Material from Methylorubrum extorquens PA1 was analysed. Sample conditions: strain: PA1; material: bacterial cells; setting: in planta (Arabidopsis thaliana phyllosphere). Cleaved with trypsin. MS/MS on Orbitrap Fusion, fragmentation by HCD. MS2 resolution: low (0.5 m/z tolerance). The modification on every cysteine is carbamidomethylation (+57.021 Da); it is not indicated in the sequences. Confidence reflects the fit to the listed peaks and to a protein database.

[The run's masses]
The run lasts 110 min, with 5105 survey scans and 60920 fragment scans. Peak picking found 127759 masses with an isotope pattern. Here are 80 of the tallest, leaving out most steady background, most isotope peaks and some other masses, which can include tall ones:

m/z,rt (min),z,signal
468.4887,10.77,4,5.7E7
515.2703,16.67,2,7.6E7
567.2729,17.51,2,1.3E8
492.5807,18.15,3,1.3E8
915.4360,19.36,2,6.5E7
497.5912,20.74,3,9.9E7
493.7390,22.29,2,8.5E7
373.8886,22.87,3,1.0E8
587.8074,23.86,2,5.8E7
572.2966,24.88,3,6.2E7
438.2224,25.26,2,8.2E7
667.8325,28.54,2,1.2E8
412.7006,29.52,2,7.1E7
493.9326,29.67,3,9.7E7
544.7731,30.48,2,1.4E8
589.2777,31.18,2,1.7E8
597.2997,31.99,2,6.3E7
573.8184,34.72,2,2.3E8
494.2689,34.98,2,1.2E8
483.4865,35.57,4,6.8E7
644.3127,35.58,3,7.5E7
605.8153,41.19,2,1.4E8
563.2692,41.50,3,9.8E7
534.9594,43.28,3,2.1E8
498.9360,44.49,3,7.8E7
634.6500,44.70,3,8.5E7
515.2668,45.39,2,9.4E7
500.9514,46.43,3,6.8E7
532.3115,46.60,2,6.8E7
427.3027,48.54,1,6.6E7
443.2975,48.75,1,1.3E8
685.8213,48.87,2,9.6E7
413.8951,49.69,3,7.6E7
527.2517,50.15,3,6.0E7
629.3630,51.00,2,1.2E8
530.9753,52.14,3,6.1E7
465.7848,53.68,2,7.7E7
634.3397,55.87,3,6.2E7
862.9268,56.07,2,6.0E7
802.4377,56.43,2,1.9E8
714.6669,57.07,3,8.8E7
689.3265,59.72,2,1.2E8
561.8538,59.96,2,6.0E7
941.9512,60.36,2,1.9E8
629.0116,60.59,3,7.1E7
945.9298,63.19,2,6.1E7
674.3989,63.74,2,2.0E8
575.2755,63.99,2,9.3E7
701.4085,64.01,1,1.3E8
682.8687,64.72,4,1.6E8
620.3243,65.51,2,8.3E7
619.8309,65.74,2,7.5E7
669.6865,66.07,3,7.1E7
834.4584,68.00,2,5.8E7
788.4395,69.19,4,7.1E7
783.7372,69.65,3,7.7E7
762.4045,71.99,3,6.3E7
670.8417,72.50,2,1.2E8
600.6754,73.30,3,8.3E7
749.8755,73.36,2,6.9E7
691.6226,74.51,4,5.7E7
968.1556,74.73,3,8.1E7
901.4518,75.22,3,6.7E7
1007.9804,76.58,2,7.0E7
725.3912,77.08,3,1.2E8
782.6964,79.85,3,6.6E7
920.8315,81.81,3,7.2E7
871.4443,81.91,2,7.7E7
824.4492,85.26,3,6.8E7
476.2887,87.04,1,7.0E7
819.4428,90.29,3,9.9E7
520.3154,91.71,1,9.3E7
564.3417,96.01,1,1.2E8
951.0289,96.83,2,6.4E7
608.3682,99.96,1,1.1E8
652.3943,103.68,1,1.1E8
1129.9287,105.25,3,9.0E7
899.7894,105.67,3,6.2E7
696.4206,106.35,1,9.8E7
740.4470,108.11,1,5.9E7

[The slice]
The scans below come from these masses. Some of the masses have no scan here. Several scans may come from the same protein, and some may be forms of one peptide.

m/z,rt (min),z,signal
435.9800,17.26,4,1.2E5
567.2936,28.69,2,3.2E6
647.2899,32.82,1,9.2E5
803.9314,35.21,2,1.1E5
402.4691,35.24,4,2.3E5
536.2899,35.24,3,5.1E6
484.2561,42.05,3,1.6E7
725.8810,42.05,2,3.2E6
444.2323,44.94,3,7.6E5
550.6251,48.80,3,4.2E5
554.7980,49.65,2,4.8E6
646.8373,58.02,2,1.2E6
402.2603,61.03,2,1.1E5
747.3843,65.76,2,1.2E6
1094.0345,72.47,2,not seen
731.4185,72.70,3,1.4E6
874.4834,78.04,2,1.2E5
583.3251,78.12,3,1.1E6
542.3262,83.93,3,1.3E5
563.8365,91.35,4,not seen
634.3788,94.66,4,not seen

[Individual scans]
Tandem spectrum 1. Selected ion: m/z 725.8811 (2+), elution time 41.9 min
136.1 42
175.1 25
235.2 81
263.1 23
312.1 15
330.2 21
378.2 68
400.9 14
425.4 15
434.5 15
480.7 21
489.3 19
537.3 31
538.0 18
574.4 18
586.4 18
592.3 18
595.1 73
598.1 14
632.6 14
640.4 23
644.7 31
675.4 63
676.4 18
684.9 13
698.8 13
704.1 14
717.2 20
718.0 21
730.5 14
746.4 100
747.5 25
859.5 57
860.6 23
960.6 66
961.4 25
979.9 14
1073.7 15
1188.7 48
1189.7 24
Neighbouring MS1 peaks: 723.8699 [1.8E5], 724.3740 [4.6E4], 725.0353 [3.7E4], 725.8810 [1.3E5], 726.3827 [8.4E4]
Assigned peaks: {"y1": 175.1, "a2": 235.2, "b2": 263.1, "b3": 378.2, "y4": 489.3, "y10^2": 537.3, "b5-18": 574.4, "b5": 592.3, "y11^2": 595.1, "y12^2": 644.7, "y6": 675.4, "y6+i": 676.4, "p-18^2": 717.2, "y7": 746.4, "y7+i": 747.5, "y8": 859.5, "y8+i": 860.6, "y9": 960.6, "y9+i": 961.4, "y10": 1073.7, "y11": 1188.7, "y11+i": 1189.7}
Call: YVDLTIAGEKADR (confidence 99%)
Source protein: Uncharacterized protein (TK0001_3013, A0A2N9AQH5, Methylorubrum extorquens)

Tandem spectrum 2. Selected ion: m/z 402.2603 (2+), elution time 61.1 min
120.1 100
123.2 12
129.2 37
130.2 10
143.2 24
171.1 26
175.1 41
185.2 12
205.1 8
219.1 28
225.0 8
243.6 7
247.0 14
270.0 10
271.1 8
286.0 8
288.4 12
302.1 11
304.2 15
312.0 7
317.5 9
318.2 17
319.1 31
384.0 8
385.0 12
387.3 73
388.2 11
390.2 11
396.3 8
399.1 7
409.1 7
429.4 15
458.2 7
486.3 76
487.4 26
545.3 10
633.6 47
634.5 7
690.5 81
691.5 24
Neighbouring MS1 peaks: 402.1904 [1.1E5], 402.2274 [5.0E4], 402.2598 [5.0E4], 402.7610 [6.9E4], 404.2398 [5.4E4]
Assigned peaks: {"imm F": 120.1, "a2": 143.2, "b2": 171.1, "y1": 175.1, "y4^2": 243.6, "y5^2": 317.5, "b3": 318.2, "y3": 387.3, "y3+i": 388.2, "b4-18": 399.1, "y4": 486.3, "y4+i": 487.4, "y5": 633.6, "y5+i": 634.5, "y6": 690.5, "y6+i": 691.5}
Call: IGFVVLR (confidence 99%)
Source protein: Chemotaxis protein (BK022_16925, A0A1S1P560, Methylorubrum extorquens)

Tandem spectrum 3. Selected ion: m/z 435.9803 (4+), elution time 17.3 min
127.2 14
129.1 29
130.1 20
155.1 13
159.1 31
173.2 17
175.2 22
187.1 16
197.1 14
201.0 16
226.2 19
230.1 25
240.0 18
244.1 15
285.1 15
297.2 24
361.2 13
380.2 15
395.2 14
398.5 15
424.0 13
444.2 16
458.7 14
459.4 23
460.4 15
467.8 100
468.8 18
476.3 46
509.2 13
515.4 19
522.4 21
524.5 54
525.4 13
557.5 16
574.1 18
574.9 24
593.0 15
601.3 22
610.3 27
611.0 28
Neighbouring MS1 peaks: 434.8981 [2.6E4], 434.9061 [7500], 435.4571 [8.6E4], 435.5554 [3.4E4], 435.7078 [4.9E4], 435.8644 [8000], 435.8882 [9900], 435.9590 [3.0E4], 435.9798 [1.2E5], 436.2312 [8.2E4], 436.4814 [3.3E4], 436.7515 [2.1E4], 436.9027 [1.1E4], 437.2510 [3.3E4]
Assigned peaks: {"a2": 127.2, "b2": 155.1, "y1": 175.2, "b3": 226.2, "b4": 297.2, "y3": 459.4, "y8^2": 467.8, "b11^2": 476.3, "b6": 522.4, "y9^2": 524.5, "y10^2": 574.9, "y11^2": 610.3}
Call: GPAAPQATLSGESDKRR (confidence 99%)
Source protein: Transcriptional regulator, TetR family (TK0001_1356, A0A2N9AKU3, Methylorubrum extorquens)

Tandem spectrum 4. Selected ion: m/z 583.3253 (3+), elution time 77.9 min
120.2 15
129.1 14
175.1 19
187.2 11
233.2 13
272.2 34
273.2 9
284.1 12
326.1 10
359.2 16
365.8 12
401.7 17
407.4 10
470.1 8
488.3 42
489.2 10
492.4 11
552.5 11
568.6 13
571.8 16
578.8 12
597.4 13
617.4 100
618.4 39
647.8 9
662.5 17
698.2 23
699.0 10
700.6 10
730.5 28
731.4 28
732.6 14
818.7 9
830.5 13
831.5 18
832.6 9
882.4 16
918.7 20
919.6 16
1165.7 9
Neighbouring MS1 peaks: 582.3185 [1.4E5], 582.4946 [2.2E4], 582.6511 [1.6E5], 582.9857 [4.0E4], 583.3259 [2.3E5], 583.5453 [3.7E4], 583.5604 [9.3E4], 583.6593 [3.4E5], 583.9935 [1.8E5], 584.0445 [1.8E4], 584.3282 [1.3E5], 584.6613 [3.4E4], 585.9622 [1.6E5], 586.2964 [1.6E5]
Assigned peaks: {"imm F": 120.2, "y1": 175.1, "y3": 359.2, "y6^2": 365.8, "y4": 488.3, "y4+i": 489.2, "y5": 617.4, "y5+i": 618.4, "y6": 730.5, "b7": 731.4, "b7+i": 732.6, "b8": 830.5, "y7": 831.5, "y7+i": 832.6, "y8": 918.7}
Call: IGDGKIFVSTIEEAIR (confidence 99%)
Source protein: Nitrogen regulatory protein P-II (Mchl_2651, B7KNQ2, Methylorubrum extorquens)

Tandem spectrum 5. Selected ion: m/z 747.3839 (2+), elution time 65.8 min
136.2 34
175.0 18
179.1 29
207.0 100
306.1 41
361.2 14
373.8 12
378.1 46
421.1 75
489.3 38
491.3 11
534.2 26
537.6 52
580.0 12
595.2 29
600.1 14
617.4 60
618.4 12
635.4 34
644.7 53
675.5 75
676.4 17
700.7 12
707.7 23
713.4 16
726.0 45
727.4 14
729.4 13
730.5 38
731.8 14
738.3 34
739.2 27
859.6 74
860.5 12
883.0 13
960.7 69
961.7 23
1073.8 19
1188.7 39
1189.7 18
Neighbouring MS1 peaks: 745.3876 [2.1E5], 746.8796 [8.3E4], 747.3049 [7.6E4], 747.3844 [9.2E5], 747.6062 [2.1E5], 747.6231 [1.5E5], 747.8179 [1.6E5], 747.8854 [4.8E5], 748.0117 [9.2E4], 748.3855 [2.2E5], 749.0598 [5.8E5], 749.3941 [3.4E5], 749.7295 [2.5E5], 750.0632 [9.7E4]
Against scan 1, this peptide measures about 43.01 Da heavier. Recurring here: that scan's y6, y8, y9, y10, y10^2, y11, y11^2 and y12^2. Moved by the same mass: scan 1's b2 to 306.1, b3 to 421.1, b5 to 635.4.
Assigned peaks: {"imm Y": 136.2, "y1": 175.0, "a1": 179.1, "b1": 207.0, "b2": 306.1, "y3": 361.2, "y7^2": 373.8, "b3": 421.1, "y4": 489.3, "b4": 534.2, "y10^2": 537.6, "y11^2": 595.2, "b5-18": 617.4, "b5": 635.4, "y12^2": 644.7, "y6": 675.5, "y6+i": 676.4, "y7-17": 729.4, "b6-18": 730.5, "p-18^2": 738.3, "y8": 859.6, "y8+i": 860.5, "y9": 960.7, "y9+i": 961.7, "y10": 1073.8, "y11": 1188.7, "y11+i": 1189.7}
Call: [+43.0058]-YVDLTIAGEKADR (confidence 90%)
Source protein: Uncharacterized protein (TK0001_3013, A0A2N9AQH5, Methylorubrum extorquens)

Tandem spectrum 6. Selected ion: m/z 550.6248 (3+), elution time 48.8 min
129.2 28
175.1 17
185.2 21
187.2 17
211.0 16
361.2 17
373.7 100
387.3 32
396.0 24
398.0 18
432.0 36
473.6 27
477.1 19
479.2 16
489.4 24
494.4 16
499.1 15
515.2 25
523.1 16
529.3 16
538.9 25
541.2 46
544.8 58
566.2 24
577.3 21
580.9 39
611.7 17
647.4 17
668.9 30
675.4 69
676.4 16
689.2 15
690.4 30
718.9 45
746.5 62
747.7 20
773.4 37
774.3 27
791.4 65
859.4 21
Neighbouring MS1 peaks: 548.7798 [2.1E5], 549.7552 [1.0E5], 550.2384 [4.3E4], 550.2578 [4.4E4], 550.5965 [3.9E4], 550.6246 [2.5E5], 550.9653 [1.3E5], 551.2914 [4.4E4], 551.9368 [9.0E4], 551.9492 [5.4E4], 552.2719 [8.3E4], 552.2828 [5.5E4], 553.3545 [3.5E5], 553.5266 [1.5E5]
Compared with scan 5, this peptide measures about 156.10 Da heavier. The peaks in common include that scan's y1, y3, y4, y6, y7^2 and y8. Shifted by that mass: scan 5's b3 to 577.3 (b4 here), b4 to 690.4 (b5 here), b5 to 791.4 (b6 here).
Assigned peaks: {"y1": 175.1, "y3": 361.2, "y7^2": 373.7, "y4": 489.4, "p-18^3": 544.8, "b4": 577.3, "y6": 675.4, "y6+i": 676.4, "b5": 690.4, "y7": 746.5, "y7+i": 747.7, "b6": 791.4, "y8": 859.4}
Call: [+43.0058]-RYVDLTIAGEKADR (confidence 65%)
Source protein: Uncharacterized protein (TK0001_3013, A0A2N9AQH5, Methylorubrum extorquens), if the peptide is right

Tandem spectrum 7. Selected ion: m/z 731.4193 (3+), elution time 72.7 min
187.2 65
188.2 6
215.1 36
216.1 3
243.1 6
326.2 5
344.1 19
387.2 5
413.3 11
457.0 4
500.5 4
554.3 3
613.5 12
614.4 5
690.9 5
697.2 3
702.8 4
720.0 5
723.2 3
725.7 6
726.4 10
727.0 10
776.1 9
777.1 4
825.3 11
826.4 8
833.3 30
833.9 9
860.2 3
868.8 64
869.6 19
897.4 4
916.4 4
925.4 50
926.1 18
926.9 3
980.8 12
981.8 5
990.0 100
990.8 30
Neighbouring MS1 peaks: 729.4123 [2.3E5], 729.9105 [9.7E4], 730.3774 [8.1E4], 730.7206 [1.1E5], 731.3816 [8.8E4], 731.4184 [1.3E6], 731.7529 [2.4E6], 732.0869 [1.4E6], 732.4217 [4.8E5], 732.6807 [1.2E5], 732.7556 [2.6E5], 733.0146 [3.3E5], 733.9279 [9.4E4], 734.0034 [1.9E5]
Assigned peaks: {"a2": 187.2, "b2": 215.1, "b3-18": 326.2, "b3": 344.1, "y3": 387.2, "y7^2": 413.3, "y5": 613.5, "y5+i": 614.4, "p-18^3": 725.7, "y14^2": 726.4, "y15^2": 776.1, "y7": 825.3, "y16^2": 833.3, "y17^2": 868.8, "b8": 897.4, "y18^2": 925.4, "y19-18^2 or y19-17^2": 980.8, "y19^2": 990.0}
Call: TLELANVRPAAGSSPDLLIVR (confidence 99%)
Source protein: Ribosome maturation factor RimM (rimM, A9W0G2, Methylorubrum extorquens)

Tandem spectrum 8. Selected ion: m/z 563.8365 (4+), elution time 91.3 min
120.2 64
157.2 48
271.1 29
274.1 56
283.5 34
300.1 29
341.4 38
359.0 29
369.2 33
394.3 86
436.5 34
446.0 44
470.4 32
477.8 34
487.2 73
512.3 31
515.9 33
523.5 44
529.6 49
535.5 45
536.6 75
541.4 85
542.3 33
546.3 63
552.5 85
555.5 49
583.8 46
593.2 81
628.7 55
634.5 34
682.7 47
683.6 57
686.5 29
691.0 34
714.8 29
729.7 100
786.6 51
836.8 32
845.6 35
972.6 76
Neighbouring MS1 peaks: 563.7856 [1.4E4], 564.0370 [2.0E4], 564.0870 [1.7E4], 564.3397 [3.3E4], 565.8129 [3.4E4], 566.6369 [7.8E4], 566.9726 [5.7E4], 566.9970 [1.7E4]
Assigned peaks: {"y5-18^2": 300.1, "b3": 341.4, "b4": 470.4, "y10^2": 536.6, "y11^2": 593.2, "y12^2": 628.7, "b6": 682.7, "y14^2": 729.7, "y7": 786.6, "y9": 972.6}
Call: VKLEIVLSDALVEGAVEAIRK (confidence 99%)
Source protein: Nitrogen regulatory protein P-II (Mchl_2651, B7KNQ2, Methylorubrum extorquens)

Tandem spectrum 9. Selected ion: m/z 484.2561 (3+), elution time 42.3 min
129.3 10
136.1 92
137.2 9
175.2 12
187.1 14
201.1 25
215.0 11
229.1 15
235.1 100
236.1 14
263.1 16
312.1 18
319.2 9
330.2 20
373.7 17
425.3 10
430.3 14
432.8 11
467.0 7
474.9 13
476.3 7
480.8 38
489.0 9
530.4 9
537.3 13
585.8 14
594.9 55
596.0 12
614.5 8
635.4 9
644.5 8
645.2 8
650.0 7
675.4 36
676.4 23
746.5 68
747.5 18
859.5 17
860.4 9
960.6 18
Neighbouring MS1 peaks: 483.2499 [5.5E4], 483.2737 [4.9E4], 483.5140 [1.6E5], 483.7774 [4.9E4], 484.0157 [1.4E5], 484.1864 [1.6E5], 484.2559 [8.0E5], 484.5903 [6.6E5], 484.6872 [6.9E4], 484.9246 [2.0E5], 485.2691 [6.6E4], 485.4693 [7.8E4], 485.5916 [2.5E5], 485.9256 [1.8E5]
Same neutral mass as scan 1, in a different charge state and at about the same time. The peaks in common include scan 1's b2, y1, y6, y7, y8, y9, y11^2 and y12^2.
Assigned peaks: {"imm Y": 136.1, "y1": 175.2, "a2": 235.1, "b2": 263.1, "y7^2": 373.7, "y8^2 or y12^3": 430.3, "y9^2": 480.8, "y11-18^2": 585.8, "y11^2": 594.9, "y12-18^2": 635.4, "y12^2": 644.5, "y6": 675.4, "y7": 746.5, "y7+i": 747.5, "y8": 859.5, "y8+i": 860.4, "y9": 960.6}
Call: YVDLTIAGEKADR (confidence 99%)
Source protein: Uncharacterized protein (TK0001_3013, A0A2N9AQH5, Methylorubrum extorquens)

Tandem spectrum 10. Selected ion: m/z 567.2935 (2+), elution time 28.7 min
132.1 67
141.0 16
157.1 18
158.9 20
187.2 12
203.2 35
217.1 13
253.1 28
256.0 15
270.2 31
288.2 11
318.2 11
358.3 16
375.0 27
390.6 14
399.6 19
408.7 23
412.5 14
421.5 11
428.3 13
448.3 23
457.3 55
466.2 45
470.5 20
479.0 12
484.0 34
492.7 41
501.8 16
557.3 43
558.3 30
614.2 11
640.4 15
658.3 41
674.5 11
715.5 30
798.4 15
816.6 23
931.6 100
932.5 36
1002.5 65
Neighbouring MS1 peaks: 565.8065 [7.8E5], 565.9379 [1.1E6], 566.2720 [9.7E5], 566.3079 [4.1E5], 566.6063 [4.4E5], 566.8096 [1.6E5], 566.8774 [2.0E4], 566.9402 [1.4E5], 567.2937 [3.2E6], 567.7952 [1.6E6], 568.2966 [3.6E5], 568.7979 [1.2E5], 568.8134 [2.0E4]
Assigned peaks: {"y1": 132.1, "y2": 203.2, "b2-17": 253.1, "b2": 270.2, "y3": 318.2, "b7^2": 358.3, "b4": 428.3, "b9^2": 466.2, "b10^2 or y10-18^2": 501.8, "b5": 557.3, "b6-18": 640.4, "b6": 658.3, "b7": 715.5, "b8-18": 798.4, "b8": 816.6, "b9": 931.6, "b9+i": 932.5, "b10": 1002.5}
Call: IRTGETGTDAI (confidence 99%)
Source protein: Nitrogen regulatory protein P-II (Mchl_2651, B7KNQ2, Methylorubrum extorquens)

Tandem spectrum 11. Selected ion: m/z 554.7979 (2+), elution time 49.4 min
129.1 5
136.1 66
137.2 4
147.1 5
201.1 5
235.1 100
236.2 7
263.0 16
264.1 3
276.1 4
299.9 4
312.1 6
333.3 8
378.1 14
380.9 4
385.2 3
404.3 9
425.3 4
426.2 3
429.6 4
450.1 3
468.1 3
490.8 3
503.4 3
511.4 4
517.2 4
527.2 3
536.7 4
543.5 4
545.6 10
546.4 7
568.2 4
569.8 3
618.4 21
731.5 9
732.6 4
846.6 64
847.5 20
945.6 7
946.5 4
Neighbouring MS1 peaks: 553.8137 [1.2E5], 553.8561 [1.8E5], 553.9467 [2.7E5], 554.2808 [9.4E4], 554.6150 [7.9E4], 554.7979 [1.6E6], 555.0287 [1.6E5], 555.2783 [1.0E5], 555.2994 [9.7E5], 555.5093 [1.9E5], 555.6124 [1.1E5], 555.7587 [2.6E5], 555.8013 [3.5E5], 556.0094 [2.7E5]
Relative to scan 9, the neutral mass is about 342.17 Da lighter. Shared peaks include that scan's b2. Moved by the same mass: that scan's y6 to 333.3 (y3 here), y7 to 404.3 (y4 here), y9 to 618.4 (y6 here).
Assigned peaks: {"y1-18": 129.1, "y1": 147.1, "a2": 235.1, "b2": 263.0, "y2": 276.1, "y3": 333.3, "b3": 378.1, "y4": 404.3, "p-18^2": 545.6, "y6": 618.4, "y7": 731.5, "y7+i": 732.6, "y8": 846.6, "y8+i": 847.5, "y9": 945.6, "y9+i": 946.5}
Call: YVDLTIAGEK (confidence 99%)
Source protein: Uncharacterized protein (TK0001_3013, A0A2N9AQH5, Methylorubrum extorquens)

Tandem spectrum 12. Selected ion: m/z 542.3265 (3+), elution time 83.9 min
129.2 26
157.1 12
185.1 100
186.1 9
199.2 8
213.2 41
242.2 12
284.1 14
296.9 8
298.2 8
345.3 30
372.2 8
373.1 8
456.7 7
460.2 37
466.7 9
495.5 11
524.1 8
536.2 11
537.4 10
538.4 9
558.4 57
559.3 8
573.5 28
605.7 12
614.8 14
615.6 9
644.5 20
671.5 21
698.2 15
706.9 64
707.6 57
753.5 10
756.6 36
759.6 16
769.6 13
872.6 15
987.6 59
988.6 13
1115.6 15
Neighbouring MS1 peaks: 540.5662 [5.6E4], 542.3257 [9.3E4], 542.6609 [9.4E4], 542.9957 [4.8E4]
Assigned peaks: {"y1-18": 157.1, "a2": 185.1, "b4^2": 199.2, "b2": 213.2, "b3": 284.1, "y3": 345.3, "y4": 460.2, "y10^2": 558.4, "y5": 573.5, "y11^2": 614.8, "y6": 644.5, "y12^2": 671.5, "y13-18^2": 698.2, "y13^2": 706.9, "b7": 753.5, "y14^2": 756.6, "y7": 759.6, "y8": 872.6, "y9": 987.6, "y9+i": 988.6, "y10": 1115.6}
Call: IVALLKDLDALDAVR (confidence 99%)
Source protein: Putative glutathione S-transferase (TK0001_3286, A0A2N9ARC7, Methylorubrum extorquens)

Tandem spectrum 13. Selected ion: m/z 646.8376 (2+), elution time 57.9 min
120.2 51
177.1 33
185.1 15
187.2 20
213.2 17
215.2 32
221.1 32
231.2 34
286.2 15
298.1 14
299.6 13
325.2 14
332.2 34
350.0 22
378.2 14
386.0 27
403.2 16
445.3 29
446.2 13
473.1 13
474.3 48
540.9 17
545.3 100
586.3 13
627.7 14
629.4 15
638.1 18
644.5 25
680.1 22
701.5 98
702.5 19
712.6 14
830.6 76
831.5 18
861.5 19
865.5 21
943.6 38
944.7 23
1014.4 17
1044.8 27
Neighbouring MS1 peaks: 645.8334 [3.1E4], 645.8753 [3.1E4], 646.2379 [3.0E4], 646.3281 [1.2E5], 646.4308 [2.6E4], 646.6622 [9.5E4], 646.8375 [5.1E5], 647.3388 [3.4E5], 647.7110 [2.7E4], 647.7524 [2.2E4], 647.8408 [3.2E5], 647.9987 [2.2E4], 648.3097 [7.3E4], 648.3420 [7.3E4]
Assigned peaks: {"a2": 221.1, "b2-18": 231.2, "b3-18": 332.2, "y3": 403.2, "b4-18": 445.3, "y4": 474.3, "y5": 545.3, "p-18^2": 638.1, "y6": 644.5, "y7": 701.5, "y7+i": 702.5, "y8": 830.6, "y8+i": 831.5, "y9": 943.6, "y9+i": 944.7, "y10": 1044.8}
Call: FTTLEGVAAPMR (confidence 99%)
Source protein: 3-isopropylmalate dehydratase small subunit (leuD, A9VZG4, Methylorubrum extorquens)

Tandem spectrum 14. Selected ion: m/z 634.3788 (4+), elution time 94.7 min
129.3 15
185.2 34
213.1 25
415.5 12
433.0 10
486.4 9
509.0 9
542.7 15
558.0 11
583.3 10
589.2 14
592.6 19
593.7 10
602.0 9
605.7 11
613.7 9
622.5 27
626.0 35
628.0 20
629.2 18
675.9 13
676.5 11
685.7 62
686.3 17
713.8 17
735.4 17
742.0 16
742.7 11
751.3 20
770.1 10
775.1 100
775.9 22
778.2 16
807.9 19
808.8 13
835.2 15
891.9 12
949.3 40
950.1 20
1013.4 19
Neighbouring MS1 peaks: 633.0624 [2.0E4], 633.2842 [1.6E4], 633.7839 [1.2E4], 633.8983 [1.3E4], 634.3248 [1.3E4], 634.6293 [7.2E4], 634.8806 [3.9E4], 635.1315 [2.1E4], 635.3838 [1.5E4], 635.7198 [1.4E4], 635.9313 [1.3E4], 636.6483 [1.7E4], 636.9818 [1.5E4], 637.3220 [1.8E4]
Assigned peaks: {"a2": 185.2, "b2": 213.1, "y4": 486.4, "b11^2": 583.3, "y10^2": 592.6, "y11^2": 628.0, "b13^2 or y12-18^2": 676.5, "y12^2": 685.7, "y6": 686.3, "b7-18": 735.4, "y13^2": 742.0, "y20^3": 751.3, "y21^3": 775.1, "y22^3": 807.9, "y15^2": 835.2, "y16^2": 891.9, "y17^2": 949.3, "y18^2": 1013.4}
Call: IVALLKDLDALDAVRIETVTIPR (confidence 99%)
Source protein: Putative glutathione S-transferase (TK0001_3286, A0A2N9ARC7, Methylorubrum extorquens)

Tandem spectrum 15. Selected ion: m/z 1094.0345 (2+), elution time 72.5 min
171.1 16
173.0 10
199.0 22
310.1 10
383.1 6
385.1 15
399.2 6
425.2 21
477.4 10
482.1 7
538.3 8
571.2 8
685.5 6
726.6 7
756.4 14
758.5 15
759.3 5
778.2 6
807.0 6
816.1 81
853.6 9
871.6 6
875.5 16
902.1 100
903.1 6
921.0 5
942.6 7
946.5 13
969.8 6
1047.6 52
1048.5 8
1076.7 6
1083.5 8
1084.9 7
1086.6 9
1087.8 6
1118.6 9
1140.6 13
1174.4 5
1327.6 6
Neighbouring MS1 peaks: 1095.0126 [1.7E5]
Assigned peaks: {"a2": 171.1, "y2": 173.0, "b2": 199.0, "b4": 385.1, "b5": 482.1, "y6": 571.2, "y8-18": 778.2, "y17^2 or y9": 853.6, "y18^2": 902.1, "y11": 1047.6, "y11+i": 1048.5, "p-18^2": 1084.9, "y12": 1118.6, "b11": 1140.6}
Call: VVADPPDDLFAPPGPKPADDPG (confidence 90%)
Source protein: Ribosome maturation factor RimM (rimM, A9W0G2, Methylorubrum extorquens)

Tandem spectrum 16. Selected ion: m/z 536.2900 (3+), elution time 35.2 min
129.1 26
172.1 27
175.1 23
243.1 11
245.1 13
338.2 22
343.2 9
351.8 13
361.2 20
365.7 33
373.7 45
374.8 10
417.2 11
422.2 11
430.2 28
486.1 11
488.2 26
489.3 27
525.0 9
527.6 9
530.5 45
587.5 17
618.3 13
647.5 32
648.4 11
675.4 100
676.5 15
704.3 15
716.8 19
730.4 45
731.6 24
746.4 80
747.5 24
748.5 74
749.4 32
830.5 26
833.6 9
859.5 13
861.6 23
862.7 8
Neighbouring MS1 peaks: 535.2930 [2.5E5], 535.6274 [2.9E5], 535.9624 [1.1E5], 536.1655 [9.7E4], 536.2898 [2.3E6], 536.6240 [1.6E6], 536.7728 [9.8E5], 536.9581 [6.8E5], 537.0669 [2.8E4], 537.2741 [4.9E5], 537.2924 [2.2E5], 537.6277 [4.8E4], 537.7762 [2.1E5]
Compared with scan 1, this peptide measures about 156.10 Da heavier. Recurring here: scan 1's y1, y4, y6, y7 and y8. Shifted by that mass: that scan's b5 to 748.5 (b6 here).
Assigned peaks: {"a1": 129.1, "y1": 175.1, "y6^2": 338.2, "y3-18": 343.2, "y3": 361.2, "y7^2": 373.7, "y8^2 or y12^3": 430.2, "y4": 489.3, "p-18^3": 530.5, "y5": 618.3, "b5": 647.5, "b5+i": 648.4, "y6": 675.4, "y6+i": 676.5, "b13^2 or y13-18^2": 716.8, "b6-18": 730.4, "b6-18+i": 731.6, "y7": 746.4, "y7+i": 747.5, "b6": 748.5, "b6+i": 749.4, "y8": 859.5, "b7": 861.6, "b7+i": 862.7}
Call: RYVDLTIAGEKADR (confidence 99%)
Source protein: Uncharacterized protein (TK0001_3013, A0A2N9AQH5, Methylorubrum extorquens)

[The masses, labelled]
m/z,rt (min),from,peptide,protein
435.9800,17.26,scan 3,GPAAPQATLSGESDKRR,"Transcriptional regulator, TetR family (A0A2N9AKU3)"
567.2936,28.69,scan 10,IRTGETGTDAI,Nitrogen regulatory protein P-II (B7KNQ2)
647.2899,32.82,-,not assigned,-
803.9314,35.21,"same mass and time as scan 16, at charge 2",RYVDLTIAGEKADR,Uncharacterized protein (A0A2N9AQH5)
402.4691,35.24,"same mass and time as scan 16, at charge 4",RYVDLTIAGEKADR,Uncharacterized protein (A0A2N9AQH5)
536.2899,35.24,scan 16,RYVDLTIAGEKADR,Uncharacterized protein (A0A2N9AQH5)
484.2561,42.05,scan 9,YVDLTIAGEKADR,Uncharacterized protein (A0A2N9AQH5)
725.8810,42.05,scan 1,YVDLTIAGEKADR,Uncharacterized protein (A0A2N9AQH5)
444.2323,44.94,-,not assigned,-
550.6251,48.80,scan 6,[+43.0058]-RYVDLTIAGEKADR (uncertain),"Uncharacterized protein (A0A2N9AQH5), if the peptide is right"
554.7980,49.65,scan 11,YVDLTIAGEK,Uncharacterized protein (A0A2N9AQH5)
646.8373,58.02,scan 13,FTTLEGVAAPMR,leuD
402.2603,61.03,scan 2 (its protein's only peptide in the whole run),IGFVVLR,Chemotaxis protein (A0A1S1P560) (rests on one peptide)
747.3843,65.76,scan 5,[+43.0058]-YVDLTIAGEKADR,Uncharacterized protein (A0A2N9AQH5)
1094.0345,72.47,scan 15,VVADPPDDLFAPPGPKPADDPG,rimM
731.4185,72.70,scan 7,TLELANVRPAAGSSPDLLIVR,rimM
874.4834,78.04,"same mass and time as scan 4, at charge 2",IGDGKIFVSTIEEAIR,Nitrogen regulatory protein P-II (B7KNQ2)
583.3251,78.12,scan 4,IGDGKIFVSTIEEAIR,Nitrogen regulatory protein P-II (B7KNQ2)
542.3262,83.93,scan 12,IVALLKDLDALDAVR,Putative glutathione S-transferase (A0A2N9ARC7)
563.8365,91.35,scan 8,VKLEIVLSDALVEGAVEAIRK,Nitrogen regulatory protein P-II (B7KNQ2)
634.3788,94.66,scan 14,IVALLKDLDALDAVRIETVTIPR,Putative glutathione S-transferase (A0A2N9ARC7)

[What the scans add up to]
- Scans 1, 5, 9, 11 and 16: 3 peptides of Uncharacterized protein (TK0001_3013, A0A2N9AQH5, Methylorubrum extorquens). These scans cover residues 156-169 of its 169 residues. Scan 6 may belong here too.
- Scans 4, 8 and 10: 3 peptides of Nitrogen regulatory protein P-II (Mchl_2651, B7KNQ2, Methylorubrum extorquens). These scans cover residues 59-79 and 86-112 of its 112 residues.
- Scans 7 and 15: 2 peptides of Ribosome maturation factor RimM (rimM, A9W0G2, Methylorubrum extorquens). These scans cover residues 85-105 and 202-223 of its 223 residues.
- Scans 12 and 14: 2 peptides of Putative glutathione S-transferase (TK0001_3286, A0A2N9ARC7, Methylorubrum extorquens). These scans cover residues 15-37 of its 200 residues.